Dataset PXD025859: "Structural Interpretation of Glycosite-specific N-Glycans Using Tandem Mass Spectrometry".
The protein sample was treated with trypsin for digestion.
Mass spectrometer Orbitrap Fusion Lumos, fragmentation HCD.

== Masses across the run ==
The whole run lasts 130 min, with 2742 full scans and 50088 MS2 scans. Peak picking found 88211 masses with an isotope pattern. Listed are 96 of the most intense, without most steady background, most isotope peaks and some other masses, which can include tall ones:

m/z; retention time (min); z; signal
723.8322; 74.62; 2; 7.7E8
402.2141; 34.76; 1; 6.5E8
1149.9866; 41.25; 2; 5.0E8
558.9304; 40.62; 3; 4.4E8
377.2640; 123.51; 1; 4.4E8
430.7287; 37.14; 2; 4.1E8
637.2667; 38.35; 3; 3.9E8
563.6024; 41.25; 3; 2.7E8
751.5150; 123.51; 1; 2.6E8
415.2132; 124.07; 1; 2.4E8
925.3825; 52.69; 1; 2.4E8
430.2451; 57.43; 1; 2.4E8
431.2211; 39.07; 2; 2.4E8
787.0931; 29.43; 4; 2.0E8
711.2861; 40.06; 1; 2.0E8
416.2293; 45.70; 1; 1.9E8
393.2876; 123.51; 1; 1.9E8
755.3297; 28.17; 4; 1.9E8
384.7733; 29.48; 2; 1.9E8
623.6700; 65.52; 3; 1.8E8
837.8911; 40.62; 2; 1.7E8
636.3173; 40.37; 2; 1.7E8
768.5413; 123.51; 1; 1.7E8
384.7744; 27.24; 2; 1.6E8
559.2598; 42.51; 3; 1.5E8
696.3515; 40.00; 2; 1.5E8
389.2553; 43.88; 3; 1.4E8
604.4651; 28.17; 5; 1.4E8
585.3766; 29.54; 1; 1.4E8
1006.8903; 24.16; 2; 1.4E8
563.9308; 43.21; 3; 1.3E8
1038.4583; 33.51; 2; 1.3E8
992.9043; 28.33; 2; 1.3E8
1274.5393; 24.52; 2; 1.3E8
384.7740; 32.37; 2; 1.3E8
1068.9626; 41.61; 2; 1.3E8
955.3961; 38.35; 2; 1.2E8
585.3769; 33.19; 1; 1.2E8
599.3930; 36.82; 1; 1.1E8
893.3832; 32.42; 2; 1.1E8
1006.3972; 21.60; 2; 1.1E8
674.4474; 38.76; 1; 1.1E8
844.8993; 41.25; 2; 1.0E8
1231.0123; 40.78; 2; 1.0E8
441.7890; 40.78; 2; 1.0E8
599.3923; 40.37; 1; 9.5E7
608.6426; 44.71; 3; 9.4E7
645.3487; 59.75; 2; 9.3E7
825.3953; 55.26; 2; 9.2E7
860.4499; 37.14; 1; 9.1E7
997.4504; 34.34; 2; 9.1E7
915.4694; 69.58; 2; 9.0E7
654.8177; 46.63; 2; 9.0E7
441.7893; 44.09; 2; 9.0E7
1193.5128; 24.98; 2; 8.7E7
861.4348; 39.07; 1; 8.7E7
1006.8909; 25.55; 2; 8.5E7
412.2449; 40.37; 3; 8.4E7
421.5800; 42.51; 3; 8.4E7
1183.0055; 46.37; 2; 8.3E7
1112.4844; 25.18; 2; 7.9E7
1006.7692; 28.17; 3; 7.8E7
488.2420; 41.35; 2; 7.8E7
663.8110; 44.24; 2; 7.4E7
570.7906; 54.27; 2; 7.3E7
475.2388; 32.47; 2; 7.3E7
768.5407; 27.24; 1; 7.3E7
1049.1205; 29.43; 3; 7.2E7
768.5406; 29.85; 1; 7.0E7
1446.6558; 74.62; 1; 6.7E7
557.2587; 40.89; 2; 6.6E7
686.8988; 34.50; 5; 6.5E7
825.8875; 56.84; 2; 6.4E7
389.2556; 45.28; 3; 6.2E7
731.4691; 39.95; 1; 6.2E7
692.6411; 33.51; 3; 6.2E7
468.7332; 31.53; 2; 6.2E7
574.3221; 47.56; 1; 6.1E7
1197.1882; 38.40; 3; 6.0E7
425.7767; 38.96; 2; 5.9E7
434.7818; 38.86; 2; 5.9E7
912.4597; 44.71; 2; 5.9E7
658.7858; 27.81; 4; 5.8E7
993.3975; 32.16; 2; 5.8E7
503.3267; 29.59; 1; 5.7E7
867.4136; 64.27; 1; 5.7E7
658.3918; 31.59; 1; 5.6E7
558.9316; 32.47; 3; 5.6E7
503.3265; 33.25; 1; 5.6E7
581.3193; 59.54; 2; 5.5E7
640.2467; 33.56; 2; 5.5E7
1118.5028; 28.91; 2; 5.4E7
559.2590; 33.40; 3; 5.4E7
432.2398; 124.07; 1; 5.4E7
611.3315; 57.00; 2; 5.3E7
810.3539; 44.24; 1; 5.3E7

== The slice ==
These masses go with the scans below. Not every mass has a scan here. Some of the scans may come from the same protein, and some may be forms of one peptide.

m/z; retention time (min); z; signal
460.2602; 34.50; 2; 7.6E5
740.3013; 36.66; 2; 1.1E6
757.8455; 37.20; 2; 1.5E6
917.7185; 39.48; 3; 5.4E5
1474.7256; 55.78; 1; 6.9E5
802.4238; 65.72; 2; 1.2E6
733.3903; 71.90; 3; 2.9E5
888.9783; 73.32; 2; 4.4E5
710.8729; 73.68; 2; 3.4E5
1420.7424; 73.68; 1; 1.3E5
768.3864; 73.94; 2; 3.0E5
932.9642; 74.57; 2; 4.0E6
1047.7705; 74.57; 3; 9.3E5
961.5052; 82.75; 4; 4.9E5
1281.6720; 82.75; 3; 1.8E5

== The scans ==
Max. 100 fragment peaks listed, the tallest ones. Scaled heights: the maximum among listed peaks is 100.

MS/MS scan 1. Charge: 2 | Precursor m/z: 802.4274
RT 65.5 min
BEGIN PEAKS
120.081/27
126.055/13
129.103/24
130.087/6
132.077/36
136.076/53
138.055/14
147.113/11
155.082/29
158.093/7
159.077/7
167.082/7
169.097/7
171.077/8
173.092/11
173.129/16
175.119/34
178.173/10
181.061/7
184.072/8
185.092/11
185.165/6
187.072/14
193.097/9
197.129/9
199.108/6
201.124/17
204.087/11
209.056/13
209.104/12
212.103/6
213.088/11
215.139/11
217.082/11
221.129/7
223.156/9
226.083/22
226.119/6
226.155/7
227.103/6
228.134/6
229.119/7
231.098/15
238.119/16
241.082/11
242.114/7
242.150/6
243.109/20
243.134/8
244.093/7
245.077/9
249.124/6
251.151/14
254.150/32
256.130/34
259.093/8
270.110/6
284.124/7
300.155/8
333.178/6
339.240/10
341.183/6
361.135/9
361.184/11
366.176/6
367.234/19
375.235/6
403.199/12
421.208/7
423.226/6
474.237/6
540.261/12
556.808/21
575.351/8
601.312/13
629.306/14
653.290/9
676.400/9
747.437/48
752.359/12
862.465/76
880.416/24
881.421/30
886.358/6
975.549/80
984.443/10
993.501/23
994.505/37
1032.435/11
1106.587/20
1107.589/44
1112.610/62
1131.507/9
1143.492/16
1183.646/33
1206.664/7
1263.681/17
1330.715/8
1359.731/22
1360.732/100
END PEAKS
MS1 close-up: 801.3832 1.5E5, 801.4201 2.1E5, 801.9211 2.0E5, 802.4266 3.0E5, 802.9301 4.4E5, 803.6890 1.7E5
Candidate peptides:
  ATTFAHLDATTVLSR (0.99)
From: ATP synthase F(1) complex catalytic subunit beta, mitochondrial (Atp5f1b, P56480)
Peak assignments:
- 120.081: immonium F
- 155.082: b_2-H2O+
- 158.093: y_1-NH3+
- 173.092: b_2+
- 175.119: y_1+
- 256.130: b_3-H2O+
- 300.155: internal-LDA
- 366.176: internal-HLD
- 375.235: y_3+
- 403.199: b_4-H2O+
- 421.208: b_4+
- 423.226: y_8-NH3++
- 474.237: b_5-H2O+
- 556.808: y_10++
- 575.351: y_5+
- 601.312: a_6+
- 629.306: b_6+
- 676.400: y_6+
- 747.437: y_7+
- 862.465: y_8+
- 975.549: y_9+
- 1112.610: y_10+
- 1183.646: y_11+
- 1330.715: y_12+

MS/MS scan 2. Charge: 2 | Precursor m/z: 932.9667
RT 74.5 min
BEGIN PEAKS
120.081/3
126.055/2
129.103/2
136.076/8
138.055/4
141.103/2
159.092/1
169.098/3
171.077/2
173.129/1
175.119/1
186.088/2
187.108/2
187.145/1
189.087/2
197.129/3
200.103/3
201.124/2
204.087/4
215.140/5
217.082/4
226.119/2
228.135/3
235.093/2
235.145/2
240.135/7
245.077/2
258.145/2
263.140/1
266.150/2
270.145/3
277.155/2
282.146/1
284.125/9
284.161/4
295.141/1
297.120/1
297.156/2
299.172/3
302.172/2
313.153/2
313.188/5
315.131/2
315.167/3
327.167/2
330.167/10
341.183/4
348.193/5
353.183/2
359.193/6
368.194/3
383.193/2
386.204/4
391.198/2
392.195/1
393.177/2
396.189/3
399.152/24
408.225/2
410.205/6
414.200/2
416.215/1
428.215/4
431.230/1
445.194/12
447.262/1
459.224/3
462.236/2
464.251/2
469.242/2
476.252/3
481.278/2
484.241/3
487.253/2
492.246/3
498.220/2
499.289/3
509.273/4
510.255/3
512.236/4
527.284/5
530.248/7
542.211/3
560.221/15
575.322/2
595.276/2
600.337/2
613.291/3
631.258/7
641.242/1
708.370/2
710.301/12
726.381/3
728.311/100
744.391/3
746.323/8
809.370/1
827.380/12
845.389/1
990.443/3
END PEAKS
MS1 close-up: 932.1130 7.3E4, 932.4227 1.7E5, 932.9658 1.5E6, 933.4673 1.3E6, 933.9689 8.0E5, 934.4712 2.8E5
Candidate peptides:
  GSITSVQAIYVPADDLTD (0.90)
From: ATP synthase F(1) complex catalytic subunit beta, mitochondrial (Atp5f1b, P56480)
Peak assignments:
- 136.076: immonium Y
- 141.103: internal-PA-CO
- 169.098: internal-PA
- 171.077: internal-TS-H2O
- 173.129: internal-SI-CO
- 187.108: internal-SV
- 187.145: internal-IT-CO
- 189.087: internal-TS
- 197.129: internal-VP
- 200.103: internal-QA
- 201.124: internal-SI
- 215.140: internal-IT
- 217.082: y_2-H2O+
- 228.135: internal-VQ
- 235.093: y_2+
- 235.145: internal-YV-CO
- 240.135: b_3-H2O+
- 258.145: b_3+
- 263.140: internal-YV
- 277.155: internal-IY
- 284.125: internal-PAD
- 284.161: internal-SIT-H2O
- 297.156: internal-SVQ-H2O
- 299.172: internal-VQA
- 302.172: internal-SIT
- 313.188: internal-QAI
- 315.167: internal-SVQ
- 330.167: y_3-H2O+
- 341.183: b_4-H2O+
- 348.193: internal-AIY
- 359.193: b_4+
- 383.193: internal-VPAD
- 386.204: internal-SVQA
- 399.152: internal-PADD
- 416.215: internal-TSVQ
- 428.215: b_5-H2O+
- 431.230: internal-YVPA
- 445.194: y_4-H2O+
- 447.262: internal-AIYV
- 476.252: internal-QAIY
- 512.236: internal-PADDL
- 527.284: b_6-H2O+
- 560.221: y_5-H2O+
- 631.258: y_6-H2O+
- 726.381: b_8-H2O+
- 728.311: y_7-H2O+
- 744.391: b_8+
- 746.323: y_7+
- 827.380: y_8-H2O+
- 845.389: y_8+
- 990.443: y_9-H2O+

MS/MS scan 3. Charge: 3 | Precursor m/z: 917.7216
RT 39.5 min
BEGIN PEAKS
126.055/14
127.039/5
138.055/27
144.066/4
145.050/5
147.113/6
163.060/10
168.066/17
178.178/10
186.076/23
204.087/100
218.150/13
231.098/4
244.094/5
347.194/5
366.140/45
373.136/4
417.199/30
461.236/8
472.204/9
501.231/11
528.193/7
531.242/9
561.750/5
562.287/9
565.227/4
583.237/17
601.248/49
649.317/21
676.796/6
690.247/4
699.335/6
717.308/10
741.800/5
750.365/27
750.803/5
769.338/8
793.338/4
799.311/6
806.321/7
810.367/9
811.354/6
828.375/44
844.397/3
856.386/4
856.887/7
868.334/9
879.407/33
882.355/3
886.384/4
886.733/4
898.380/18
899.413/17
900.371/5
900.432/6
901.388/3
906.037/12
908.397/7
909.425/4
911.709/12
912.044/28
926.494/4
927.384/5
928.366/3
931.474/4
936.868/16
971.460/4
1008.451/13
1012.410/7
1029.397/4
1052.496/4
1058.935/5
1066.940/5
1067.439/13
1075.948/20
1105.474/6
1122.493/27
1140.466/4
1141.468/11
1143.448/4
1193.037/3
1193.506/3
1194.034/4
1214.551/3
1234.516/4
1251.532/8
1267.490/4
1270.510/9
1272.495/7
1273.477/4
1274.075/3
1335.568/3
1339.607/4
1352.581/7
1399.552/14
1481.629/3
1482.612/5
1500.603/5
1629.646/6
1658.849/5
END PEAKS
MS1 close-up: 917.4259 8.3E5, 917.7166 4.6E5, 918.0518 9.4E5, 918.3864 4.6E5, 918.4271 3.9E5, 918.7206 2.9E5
Candidate peptides:
  TSGPEEPAENQ[Deamidated]EETENEETSTNEAK (0.75)
  TSGPEEPAEN[Deamidated]QEETENEETSTNEAK (0.20)
The site of the modification is ambiguous.
From: Endoplasmic reticulum junction formation protein lunapark (Lnpk, Q7TQ95)
Peak assignments for the first candidate:
- 147.113: y_1+
- 218.150: y_2+
- 231.098: internal-ET
- 244.094: internal-EN
- 347.194: y_3+
- 373.136: internal-ENQ[Deamidated]
- 461.236: y_4+
- 472.204: b_5+
- 561.750: y_10++
- 562.287: y_5+
- 583.237: b_6-H2O+
- 601.248: b_6+
- 649.317: y_6+
- 676.796: y_12++
- 750.365: y_7+
- 769.338: b_8+
- 879.407: y_8+
- 898.380: b_9+
- 911.709: precursor-H2O+++
- 912.044: precursor-NH3+++
- 927.384: y_16++
- 1008.451: y_9+
- 1066.940: y_19-H2O++
- 1067.439: y_19-NH3++
- 1075.948: y_19++
- 1105.474: y_10-NH3+
- 1122.493: y_10+
- 1140.466: y_20++
- 1141.468: b_11+
- 1234.516: y_11-NH3+
- 1251.532: y_11+
- 1270.510: b_12+
- 1335.568: y_12-NH3+
- 1352.581: y_12+
- 1399.552: b_13+
- 1481.629: y_13+
- 1500.603: b_14+
- 1629.646: b_15+

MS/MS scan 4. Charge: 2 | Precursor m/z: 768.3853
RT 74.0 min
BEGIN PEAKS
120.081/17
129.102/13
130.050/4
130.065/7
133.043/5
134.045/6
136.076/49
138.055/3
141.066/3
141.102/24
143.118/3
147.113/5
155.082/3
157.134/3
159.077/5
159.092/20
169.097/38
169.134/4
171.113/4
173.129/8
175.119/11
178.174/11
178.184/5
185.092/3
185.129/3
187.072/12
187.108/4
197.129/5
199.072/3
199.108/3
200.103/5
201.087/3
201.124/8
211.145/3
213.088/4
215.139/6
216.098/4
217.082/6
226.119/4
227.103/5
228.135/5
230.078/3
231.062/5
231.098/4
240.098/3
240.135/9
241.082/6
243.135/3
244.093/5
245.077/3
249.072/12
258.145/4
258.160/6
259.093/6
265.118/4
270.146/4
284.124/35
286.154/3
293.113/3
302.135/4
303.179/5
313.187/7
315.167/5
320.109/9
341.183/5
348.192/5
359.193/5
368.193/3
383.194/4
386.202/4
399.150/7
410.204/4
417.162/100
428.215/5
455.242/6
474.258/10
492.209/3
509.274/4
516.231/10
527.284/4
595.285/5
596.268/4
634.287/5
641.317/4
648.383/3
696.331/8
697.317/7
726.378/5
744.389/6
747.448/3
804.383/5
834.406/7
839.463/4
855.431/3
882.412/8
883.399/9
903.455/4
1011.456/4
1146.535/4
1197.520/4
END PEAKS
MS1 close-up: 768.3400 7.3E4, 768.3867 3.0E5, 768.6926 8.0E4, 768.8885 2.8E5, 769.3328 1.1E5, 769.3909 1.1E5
Relative to scan 2, this peptide measures about 329.16 Da lighter. Shared peaks include that scan's b_3+, b_4+ and b_8+. Moved by the same mass: that scan's y_7+ to 417.162 (y_4+ here), y_8+ to 516.231 (y_5+ here).
Candidate peptides:
  GSITSVQAIYVPADD (0.99)
From: ATP synthase F(1) complex catalytic subunit beta, mitochondrial (Atp5f1b, P56480)
Peak assignments:
- 134.045: y_1+
- 136.076: immonium Y
- 231.062: y_2-H2O+
- 240.135: b_3-H2O+
- 249.072: y_2+
- 258.145: b_3+
- 284.124: internal-PAD
- 313.187: internal-QAI
- 315.167: internal-SVQ
- 320.109: y_3+
- 341.183: b_4-H2O+
- 348.192: internal-AIY
- 359.193: b_4+
- 383.194: internal-VPAD
- 386.202: internal-SVQA
- 399.150: y_4-H2O+
- 417.162: y_4+
- 428.215: b_5-H2O+
- 516.231: y_5+
- 527.284: b_6-H2O+
- 726.378: b_8-H2O+
- 744.389: b_8+
- 839.463: b_9-H2O+

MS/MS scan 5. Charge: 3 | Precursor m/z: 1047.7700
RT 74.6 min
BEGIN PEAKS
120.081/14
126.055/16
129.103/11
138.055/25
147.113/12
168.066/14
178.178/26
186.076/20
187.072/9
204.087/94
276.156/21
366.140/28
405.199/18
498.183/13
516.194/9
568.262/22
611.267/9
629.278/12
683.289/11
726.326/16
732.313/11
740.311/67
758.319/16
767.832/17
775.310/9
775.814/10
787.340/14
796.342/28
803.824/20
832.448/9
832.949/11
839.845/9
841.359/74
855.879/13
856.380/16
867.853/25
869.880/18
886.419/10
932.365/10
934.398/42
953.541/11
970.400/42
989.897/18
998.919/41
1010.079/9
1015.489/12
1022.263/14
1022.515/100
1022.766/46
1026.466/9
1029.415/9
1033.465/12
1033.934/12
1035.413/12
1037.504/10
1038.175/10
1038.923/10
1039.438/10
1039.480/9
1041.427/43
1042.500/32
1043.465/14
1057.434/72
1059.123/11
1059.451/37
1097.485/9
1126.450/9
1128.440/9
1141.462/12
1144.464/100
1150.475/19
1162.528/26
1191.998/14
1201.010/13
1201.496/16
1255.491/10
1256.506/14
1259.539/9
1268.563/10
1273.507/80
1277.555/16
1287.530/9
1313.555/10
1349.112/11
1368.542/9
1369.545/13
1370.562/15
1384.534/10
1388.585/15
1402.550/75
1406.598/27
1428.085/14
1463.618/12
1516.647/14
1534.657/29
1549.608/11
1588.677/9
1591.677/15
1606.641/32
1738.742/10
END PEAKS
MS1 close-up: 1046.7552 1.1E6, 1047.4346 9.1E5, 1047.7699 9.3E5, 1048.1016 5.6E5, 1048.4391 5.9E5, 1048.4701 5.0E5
Candidate peptides:
  QGVEDTEKFEDEGAGFEESSETGDYEEK (0.99)
From: Microtubule associated protein 1B (MAP1B, A0A3Q1MTY6, Bos taurus)
Peak assignments:
- 120.081: immonium F
- 129.103: y_1-H2O+
- 147.113: y_1+
- 276.156: y_2+
- 405.199: y_3+
- 568.262: y_4+
- 683.289: y_5+
- 740.311: y_6+
- 775.310: y_13++
- 775.814: y_13++ iso1
- 803.824: y_14++
- 841.359: y_7+
- 867.853: y_16++
- 970.400: y_8+
- 989.897: y_18++
- 1033.934: b_19-H2O++
- 1057.434: y_9+
- 1126.450: y_10-H2O+
- 1144.464: y_10+
- 1191.998: y_21++
- 1201.496: b_22++
- 1255.491: y_11-H2O+
- 1256.506: y_22++
- 1273.507: y_11+
- 1287.530: b_24++
- 1384.534: y_12-H2O+
- 1402.550: y_12+
- 1549.608: y_13+
- 1606.641: y_14+

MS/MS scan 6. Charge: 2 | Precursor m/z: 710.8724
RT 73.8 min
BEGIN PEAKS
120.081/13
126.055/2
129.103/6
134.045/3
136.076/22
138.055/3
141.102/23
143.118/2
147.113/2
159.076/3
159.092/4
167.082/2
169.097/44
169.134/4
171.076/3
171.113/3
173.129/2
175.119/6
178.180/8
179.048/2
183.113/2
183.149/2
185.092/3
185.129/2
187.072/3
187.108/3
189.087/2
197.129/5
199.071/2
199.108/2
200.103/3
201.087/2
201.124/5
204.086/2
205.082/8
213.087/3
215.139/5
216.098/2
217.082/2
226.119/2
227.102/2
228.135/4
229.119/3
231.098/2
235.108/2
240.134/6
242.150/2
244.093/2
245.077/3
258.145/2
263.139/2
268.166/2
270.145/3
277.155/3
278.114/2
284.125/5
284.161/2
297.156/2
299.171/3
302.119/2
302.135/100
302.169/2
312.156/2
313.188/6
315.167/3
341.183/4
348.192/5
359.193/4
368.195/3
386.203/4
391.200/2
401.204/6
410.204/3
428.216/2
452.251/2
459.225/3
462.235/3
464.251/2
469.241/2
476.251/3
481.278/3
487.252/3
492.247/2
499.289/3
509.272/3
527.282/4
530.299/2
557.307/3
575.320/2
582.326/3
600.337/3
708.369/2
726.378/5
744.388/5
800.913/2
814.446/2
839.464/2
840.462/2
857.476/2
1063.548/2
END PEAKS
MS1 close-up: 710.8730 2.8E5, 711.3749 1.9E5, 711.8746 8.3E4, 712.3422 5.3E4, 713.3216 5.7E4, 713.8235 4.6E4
Relative to scan 4, the neutral mass is about 115.03 Da lighter. Recurring here: that scan's b_3+, b_4+, b_8+ and y_1+. Shifted by that mass: that scan's y_3+ to 205.082 (y_2+ here), y_4+ to 302.135 (y_3+ here), y_5+ to 401.204 (y_4+ here).
Candidate peptides:
  GSITSVQAIYVPAD (0.99)
From: ATP synthase F(1) complex catalytic subunit beta, mitochondrial (Atp5f1b, P56480)
Peak assignments:
- 134.045: y_1+
- 136.076: immonium Y
- 187.072: y_2-H2O+
- 205.082: y_2+
- 240.134: b_3-H2O+
- 258.145: b_3+
- 268.166: internal-VPA
- 284.125: y_3-H2O+
- 284.161: internal-SIT-H2O
- 297.156: internal-SVQ-H2O
- 299.171: internal-VQA
- 302.135: y_3+
- 302.169: internal-SIT
- 313.188: internal-QAI
- 315.167: internal-SVQ
- 341.183: b_4-H2O+
- 348.192: internal-AIY
- 359.193: b_4+
- 386.203: internal-SVQA
- 401.204: y_4+
- 428.216: b_5-H2O+
- 476.251: internal-QAIY
- 527.282: b_6-H2O+
- 726.378: b_8-H2O+
- 744.388: b_8+
- 839.464: b_9-H2O+
- 840.462: b_9-H2O+ iso1
- 857.476: b_9+

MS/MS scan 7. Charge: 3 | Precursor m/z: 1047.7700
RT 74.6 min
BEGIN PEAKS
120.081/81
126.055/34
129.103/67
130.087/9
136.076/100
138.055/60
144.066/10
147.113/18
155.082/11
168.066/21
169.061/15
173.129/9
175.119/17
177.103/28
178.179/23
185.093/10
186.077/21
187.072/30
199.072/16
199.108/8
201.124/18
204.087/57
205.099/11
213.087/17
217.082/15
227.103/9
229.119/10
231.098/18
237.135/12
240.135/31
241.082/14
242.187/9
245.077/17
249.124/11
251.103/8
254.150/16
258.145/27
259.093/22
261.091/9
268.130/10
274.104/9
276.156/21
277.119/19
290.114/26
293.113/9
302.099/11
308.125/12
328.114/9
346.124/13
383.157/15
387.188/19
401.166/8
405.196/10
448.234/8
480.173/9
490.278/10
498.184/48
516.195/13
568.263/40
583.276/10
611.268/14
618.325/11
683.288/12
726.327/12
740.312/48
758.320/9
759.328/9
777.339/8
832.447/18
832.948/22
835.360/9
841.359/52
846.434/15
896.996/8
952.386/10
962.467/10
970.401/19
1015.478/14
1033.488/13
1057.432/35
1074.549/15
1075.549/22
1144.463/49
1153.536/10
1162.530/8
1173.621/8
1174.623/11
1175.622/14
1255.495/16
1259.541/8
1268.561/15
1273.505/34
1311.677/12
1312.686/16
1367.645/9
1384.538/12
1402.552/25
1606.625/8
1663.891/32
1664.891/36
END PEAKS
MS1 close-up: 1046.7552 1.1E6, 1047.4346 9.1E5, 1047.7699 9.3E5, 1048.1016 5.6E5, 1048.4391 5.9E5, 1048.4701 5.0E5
The same precursor as scan 5 and at about the same time. Shared peaks include scan 5's y_6+, y_7+, y_8+, y_9+, y_10+, y_11+, y_12+ and y_14+.
Candidate peptides:
  QGVEDTEKFEDEGAGFEESSETGDYEEK (0.99)
From: Microtubule associated protein 1B (MAP1B, A0A3Q1MTY6, Bos taurus)
Peak assignments:
- 120.081: immonium F
- 129.103: y_1-H2O+
- 130.087: y_1-NH3+
- 136.076: immonium Y
- 147.113: y_1+
- 169.061: b_2-NH3+
- 258.145: y_2-H2O+
- 268.130: b_3-NH3+
- 274.104: internal-TGD
- 276.156: y_2+
- 302.099: internal-DEG
- 328.114: internal-EDT-H2O
- 346.124: internal-EDT
- 387.188: y_3-H2O+
- 401.166: internal-GVED
- 405.196: y_3+
- 568.263: y_4+
- 683.288: y_5+
- 740.312: y_6+
- 841.359: y_7+
- 952.386: y_8-H2O+
- 970.401: y_8+
- 1057.432: y_9+
- 1144.463: y_10+
- 1255.495: y_11-H2O+
- 1273.505: y_11+
- 1384.538: y_12-H2O+
- 1402.552: y_12+
- 1606.625: y_14+

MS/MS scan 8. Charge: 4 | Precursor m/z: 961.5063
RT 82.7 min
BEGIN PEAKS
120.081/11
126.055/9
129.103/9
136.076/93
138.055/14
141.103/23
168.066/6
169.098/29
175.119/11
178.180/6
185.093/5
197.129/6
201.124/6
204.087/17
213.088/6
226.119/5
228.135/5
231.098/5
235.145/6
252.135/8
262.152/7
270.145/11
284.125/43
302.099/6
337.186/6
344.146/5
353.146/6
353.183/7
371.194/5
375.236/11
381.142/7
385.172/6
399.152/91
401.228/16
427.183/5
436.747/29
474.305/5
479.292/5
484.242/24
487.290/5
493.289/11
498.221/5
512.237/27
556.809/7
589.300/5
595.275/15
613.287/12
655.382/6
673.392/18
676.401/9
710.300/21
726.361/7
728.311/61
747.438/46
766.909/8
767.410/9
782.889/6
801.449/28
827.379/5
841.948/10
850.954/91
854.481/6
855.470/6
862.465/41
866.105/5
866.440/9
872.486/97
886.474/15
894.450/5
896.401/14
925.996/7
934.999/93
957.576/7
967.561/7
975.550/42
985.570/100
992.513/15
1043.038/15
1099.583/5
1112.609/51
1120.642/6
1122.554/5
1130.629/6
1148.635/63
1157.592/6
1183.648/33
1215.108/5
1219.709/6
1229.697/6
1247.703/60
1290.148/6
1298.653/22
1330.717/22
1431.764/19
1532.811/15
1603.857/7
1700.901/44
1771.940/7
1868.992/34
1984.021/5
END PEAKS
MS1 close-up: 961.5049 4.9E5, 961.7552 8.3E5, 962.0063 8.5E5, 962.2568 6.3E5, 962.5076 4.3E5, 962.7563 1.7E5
Against scan 1, this peptide measures about 2239.16 Da heavier. Shared peaks include that scan's y_6+, y_7+, y_8+, y_9+, y_10+, y_10++, y_11+ and y_12+.
Candidate peptides:
  KGSITSVQAIYVPADDLTDPAPATTFAHLDATTVLSR (0.99)
From: ATP synthase F(1) complex catalytic subunit beta, mitochondrial (Atp5f1b, P56480)
Peak assignments:
- 120.081: immonium F
- 136.076: immonium Y
- 169.098: b_2-NH3+
- 175.119: y_1+
- 185.093: internal-DP-CO
- 197.129: internal-VP
- 201.124: internal-SI
- 213.088: internal-DP
- 228.135: internal-VQ
- 235.145: b_5-H2O++
- 252.135: internal-PAT-H2O
- 262.152: y_2+
- 270.145: internal-PAT
- 284.125: internal-PAD
- 302.099: internal-ADD
- 337.186: internal-PAPA
- 344.146: internal-DDL
- 371.194: internal-PATT
- 375.236: y_3+
- 385.172: internal-TDPA
- 399.152: internal-PADD
- 401.228: b_8++
- 436.747: b_9++
- 474.305: y_4+
- 487.290: b_5+
- 493.289: b_10++
- 512.237: internal-PADDL
- 556.809: y_10++
- 589.300: internal-PATTFA
- 613.287: internal-PADDLT
- 655.382: b_7-H2O+
- 673.392: b_7+
- 676.401: y_6+
- 747.438: y_7+
- 766.909: y_14++
- 767.410: y_14++ iso1
- 801.449: b_8+
- 841.948: y_16-H2O++
- 850.954: y_16++
- 854.481: b_9-H2O+
- 862.465: y_8+
- 866.105: y_25+++
- 866.440: y_25+++ iso1
- 872.486: b_9+
- 886.474: y_17++
- 925.996: y_18-H2O++
- 934.999: y_18++
- 957.576: a_10+
- 967.561: b_10-H2O+
- 975.550: y_9+
- 985.570: b_10+
- 992.513: y_19++
- 1043.038: y_20++
- 1099.583: y_21++
- 1112.609: y_10+
- 1120.642: a_11+
- 1130.629: b_11-H2O+
- 1148.635: b_11+
- 1183.648: y_11+
- 1219.709: a_12+
- 1229.697: b_12-H2O+
- 1247.703: b_12+
- 1290.148: y_25-NH3++
- 1298.653: y_25++
- 1330.717: y_12+
- 1431.764: y_13+
- 1532.811: y_14+
- 1603.857: y_15+
- 1700.901: y_16+
- 1771.940: y_17+
- 1868.992: y_18+
- 1984.021: y_19+

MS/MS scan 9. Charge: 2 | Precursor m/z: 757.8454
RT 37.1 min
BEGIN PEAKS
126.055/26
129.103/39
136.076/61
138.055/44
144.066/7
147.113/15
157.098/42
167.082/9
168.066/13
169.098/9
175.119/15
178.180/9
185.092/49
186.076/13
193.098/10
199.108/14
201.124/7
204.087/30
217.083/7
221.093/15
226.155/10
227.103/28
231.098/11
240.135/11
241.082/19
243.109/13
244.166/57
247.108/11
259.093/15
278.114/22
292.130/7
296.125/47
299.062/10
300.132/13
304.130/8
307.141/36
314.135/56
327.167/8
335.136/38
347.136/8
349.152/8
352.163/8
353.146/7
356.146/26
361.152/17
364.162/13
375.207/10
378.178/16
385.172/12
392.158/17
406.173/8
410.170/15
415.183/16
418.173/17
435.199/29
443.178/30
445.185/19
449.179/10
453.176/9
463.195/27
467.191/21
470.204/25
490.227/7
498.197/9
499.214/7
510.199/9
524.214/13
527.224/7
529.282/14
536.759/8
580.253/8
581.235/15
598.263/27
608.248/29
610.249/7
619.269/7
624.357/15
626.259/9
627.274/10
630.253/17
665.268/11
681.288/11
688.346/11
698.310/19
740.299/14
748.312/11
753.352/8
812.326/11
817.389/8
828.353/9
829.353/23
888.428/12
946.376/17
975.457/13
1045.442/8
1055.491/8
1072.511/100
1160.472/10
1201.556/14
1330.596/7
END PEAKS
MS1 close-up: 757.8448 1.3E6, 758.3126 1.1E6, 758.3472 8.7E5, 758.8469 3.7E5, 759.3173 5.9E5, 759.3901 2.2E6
Candidate peptides:
  SPEEPSAENQAMPK (0.99)
From: Neurabin-1 (Ppp1r9a, H3BJD6)
Peak assignments:
- 129.103: y_1-H2O+
- 147.113: y_1+
- 157.098: a_2+
- 167.082: b_2-H2O+
- 185.092: b_2+
- 226.155: y_2-H2O+
- 244.166: y_2+
- 296.125: b_3-H2O+
- 314.135: b_3+
- 356.146: internal-PEE
- 375.207: y_3+
- 385.172: internal-EPSA
- 415.183: a_4+
- 443.178: b_4+
- 445.185: internal-NQAM
- 499.214: internal-PSAEN
- 536.759: y_10++
- 627.274: internal-PSAENQ
- 688.346: y_6+
- 817.389: y_7+
- 888.428: y_8+
- 975.457: y_9+
- 1055.491: y_10-NH3+
- 1072.511: y_10+
- 1201.556: y_11+
- 1330.596: y_12+

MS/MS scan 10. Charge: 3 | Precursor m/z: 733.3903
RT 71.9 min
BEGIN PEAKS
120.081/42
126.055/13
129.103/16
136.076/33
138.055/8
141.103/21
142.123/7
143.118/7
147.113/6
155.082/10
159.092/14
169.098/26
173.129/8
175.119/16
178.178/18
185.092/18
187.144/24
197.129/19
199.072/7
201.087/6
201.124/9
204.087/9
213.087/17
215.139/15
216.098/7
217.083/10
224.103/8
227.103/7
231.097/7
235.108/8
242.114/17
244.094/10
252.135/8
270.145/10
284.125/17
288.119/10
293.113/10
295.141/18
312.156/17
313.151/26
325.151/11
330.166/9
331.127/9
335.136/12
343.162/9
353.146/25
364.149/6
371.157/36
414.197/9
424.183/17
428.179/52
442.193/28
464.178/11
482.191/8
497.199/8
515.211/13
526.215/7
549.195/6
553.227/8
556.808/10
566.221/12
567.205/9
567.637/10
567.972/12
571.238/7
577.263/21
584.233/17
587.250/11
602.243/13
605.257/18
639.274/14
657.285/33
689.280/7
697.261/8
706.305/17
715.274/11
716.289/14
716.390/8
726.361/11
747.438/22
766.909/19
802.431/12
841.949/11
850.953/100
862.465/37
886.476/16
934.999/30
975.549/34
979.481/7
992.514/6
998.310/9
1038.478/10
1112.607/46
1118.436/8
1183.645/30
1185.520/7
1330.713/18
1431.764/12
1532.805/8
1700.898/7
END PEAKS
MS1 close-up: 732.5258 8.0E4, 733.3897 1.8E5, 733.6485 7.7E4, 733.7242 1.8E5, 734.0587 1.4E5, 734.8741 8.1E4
Compared with scan 1, this peptide measures about 594.31 Da heavier. Shared peaks include that scan's y_1+, y_7+, y_8+, y_9+, y_10+, y_10++, y_11+ and y_12+.
Candidate peptides:
  LTDPAPATTFAHLDATTVLSR (0.99)
From: ATP synthase F(1) complex catalytic subunit beta, mitochondrial (Atp5f1b, P56480)
Peak assignments:
- 120.081: immonium F
- 175.119: y_1+
- 187.144: a_2+
- 197.129: b_2-H2O+
- 215.139: b_2+
- 252.135: internal-PAT-H2O
- 270.145: internal-PAT
- 284.125: internal-DPA
- 288.119: internal-DAT
- 312.156: b_3-H2O+
- 330.166: b_3+
- 556.808: y_10++
- 716.390: y_13++
- 726.361: b_14++
- 747.438: y_7+
- 766.909: y_14++
- 802.431: y_15++
- 841.949: y_16-H2O++
- 850.953: y_16++
- 862.465: y_8+
- 886.476: y_17++
- 934.999: y_18++
- 975.549: y_9+
- 992.514: y_19++
- 1112.607: y_10+
- 1183.645: y_11+
- 1330.713: y_12+
- 1431.764: y_13+
- 1532.805: y_14+
- 1700.898: y_16+

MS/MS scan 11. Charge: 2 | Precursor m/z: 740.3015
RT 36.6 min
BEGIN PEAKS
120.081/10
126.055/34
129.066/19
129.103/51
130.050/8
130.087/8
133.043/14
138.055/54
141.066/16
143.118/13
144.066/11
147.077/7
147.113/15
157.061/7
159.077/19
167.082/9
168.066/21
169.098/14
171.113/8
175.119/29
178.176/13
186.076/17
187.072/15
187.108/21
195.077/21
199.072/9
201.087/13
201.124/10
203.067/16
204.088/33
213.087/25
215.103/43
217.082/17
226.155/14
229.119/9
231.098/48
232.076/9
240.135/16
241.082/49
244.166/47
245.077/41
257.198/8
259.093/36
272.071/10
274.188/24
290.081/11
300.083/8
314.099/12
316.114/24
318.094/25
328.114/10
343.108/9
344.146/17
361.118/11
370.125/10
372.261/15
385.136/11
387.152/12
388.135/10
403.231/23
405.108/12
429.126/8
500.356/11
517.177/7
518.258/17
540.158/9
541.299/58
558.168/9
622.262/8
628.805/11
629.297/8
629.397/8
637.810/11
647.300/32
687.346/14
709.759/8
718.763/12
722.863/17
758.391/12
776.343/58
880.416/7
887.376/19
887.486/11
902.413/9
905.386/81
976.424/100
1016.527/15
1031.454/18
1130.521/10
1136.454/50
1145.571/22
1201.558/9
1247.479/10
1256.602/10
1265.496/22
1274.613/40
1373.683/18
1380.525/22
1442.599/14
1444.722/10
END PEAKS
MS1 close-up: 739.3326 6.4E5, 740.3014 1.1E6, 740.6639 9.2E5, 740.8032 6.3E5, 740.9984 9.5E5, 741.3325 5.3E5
Candidate peptides:
  VDEC[Carbamidomethyl]AEEEDEVR (0.99)
From: Ermin (Ermn, Q5EBJ4)
Peak assignments:
- 133.043: immonium C(cam)
- 175.119: y_1+
- 187.108: a_2+
- 215.103: b_2+
- 274.188: y_2+
- 343.108: internal-EC[Carbamidomethyl]A-H2O
- 344.146: b_3+
- 361.118: internal-EC[Carbamidomethyl]A
- 370.125: internal-EEE-H2O
- 388.135: internal-EEE
- 403.231: y_3+
- 405.108: internal-DEC[Carbamidomethyl]
- 518.258: y_4+
- 647.300: y_5+
- 776.343: y_6+
- 887.376: y_7-H2O+
- 905.386: y_7+
- 976.424: y_8+
- 1136.454: y_9+
- 1247.479: y_10-H2O+
- 1265.496: y_10+
- 1380.525: y_11+

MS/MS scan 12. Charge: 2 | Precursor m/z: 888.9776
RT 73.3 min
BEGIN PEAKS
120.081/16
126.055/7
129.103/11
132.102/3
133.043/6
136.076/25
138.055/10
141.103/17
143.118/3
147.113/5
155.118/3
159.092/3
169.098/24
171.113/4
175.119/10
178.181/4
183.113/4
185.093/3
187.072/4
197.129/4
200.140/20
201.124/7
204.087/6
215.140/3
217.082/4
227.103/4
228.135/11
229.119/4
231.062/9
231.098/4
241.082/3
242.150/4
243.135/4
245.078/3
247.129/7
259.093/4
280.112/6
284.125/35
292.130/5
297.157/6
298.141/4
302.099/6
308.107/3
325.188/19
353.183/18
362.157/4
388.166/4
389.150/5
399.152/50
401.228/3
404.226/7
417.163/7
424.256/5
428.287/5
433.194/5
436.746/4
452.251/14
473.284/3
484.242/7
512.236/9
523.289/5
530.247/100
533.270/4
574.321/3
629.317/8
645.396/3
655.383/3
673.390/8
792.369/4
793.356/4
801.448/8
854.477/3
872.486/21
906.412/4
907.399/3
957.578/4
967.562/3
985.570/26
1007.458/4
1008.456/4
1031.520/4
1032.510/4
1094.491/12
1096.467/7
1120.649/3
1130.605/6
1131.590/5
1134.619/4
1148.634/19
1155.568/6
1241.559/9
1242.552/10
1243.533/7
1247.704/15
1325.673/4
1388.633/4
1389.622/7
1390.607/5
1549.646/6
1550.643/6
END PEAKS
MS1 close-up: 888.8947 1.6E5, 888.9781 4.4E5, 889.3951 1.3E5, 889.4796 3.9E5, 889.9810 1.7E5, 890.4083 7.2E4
Relative to scan 8, this peptide measures about 2066.06 Da lighter. Recurring here: scan 8's b_7+, b_8+, b_8++, b_9+, b_9++, b_10+, b_11+ and b_12+.
Candidate peptides:
  KGSITSVQAIYVPADDL (0.99)
From: ATP synthase F(1) complex catalytic subunit beta, mitochondrial (Atp5f1b, P56480)
Peak assignments:
- 132.102: y_1+
- 136.076: immonium Y
- 169.098: b_2-NH3+
- 229.119: y_2-H2O+
- 247.129: y_2+
- 284.125: internal-PAD
- 302.099: internal-ADD
- 362.157: y_3+
- 399.152: internal-PADD
- 401.228: b_8++
- 433.194: y_4+
- 436.746: b_9++
- 512.236: y_5-H2O+
- 530.247: y_5+
- 574.321: b_6+
- 629.317: y_6+
- 645.396: a_7+
- 655.383: b_7-H2O+
- 673.390: b_7+
- 801.448: b_8+
- 854.477: b_9-H2O+
- 872.486: b_9+
- 957.578: a_10+
- 967.562: b_10-H2O+
- 985.570: b_10+
- 1148.634: b_11+
- 1247.704: b_12+

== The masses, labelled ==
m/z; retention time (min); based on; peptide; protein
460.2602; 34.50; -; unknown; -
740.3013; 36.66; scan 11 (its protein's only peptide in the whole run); VDEC[Carbamidomethyl]AEEEDEVR; Ermn (rests on one peptide)
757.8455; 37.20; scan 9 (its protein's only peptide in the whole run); SPEEPSAENQAMPK; Ppp1r9a (rests on one peptide)
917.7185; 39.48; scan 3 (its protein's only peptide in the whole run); TSGPEEPAENQ[Deamidated]EETENEETSTNEAK (site uncertain); Lnpk (rests on one peptide)
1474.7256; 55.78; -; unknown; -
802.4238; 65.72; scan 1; ATTFAHLDATTVLSR; Atp5f1b
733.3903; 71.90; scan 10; LTDPAPATTFAHLDATTVLSR; Atp5f1b
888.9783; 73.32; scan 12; KGSITSVQAIYVPADDL; Atp5f1b
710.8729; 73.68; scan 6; GSITSVQAIYVPAD; Atp5f1b
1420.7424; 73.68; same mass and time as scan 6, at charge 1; GSITSVQAIYVPAD; Atp5f1b
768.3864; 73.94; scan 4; GSITSVQAIYVPADD; Atp5f1b
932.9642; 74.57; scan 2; GSITSVQAIYVPADDLTD; Atp5f1b
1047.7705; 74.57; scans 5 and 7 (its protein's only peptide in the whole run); QGVEDTEKFEDEGAGFEESSETGDYEEK; MAP1B (rests on one peptide)
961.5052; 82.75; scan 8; KGSITSVQAIYVPADDLTDPAPATTFAHLDATTVLSR; Atp5f1b
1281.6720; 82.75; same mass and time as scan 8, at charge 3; KGSITSVQAIYVPADDLTDPAPATTFAHLDATTVLSR; Atp5f1b

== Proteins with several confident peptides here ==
- Scans 1, 2, 4, 6, 8, 10 and 12: 7 peptides of ATP synthase F(1) complex catalytic subunit beta, mitochondrial (Atp5f1b, P56480). These scans cover residues 351-387 of its 529 residues.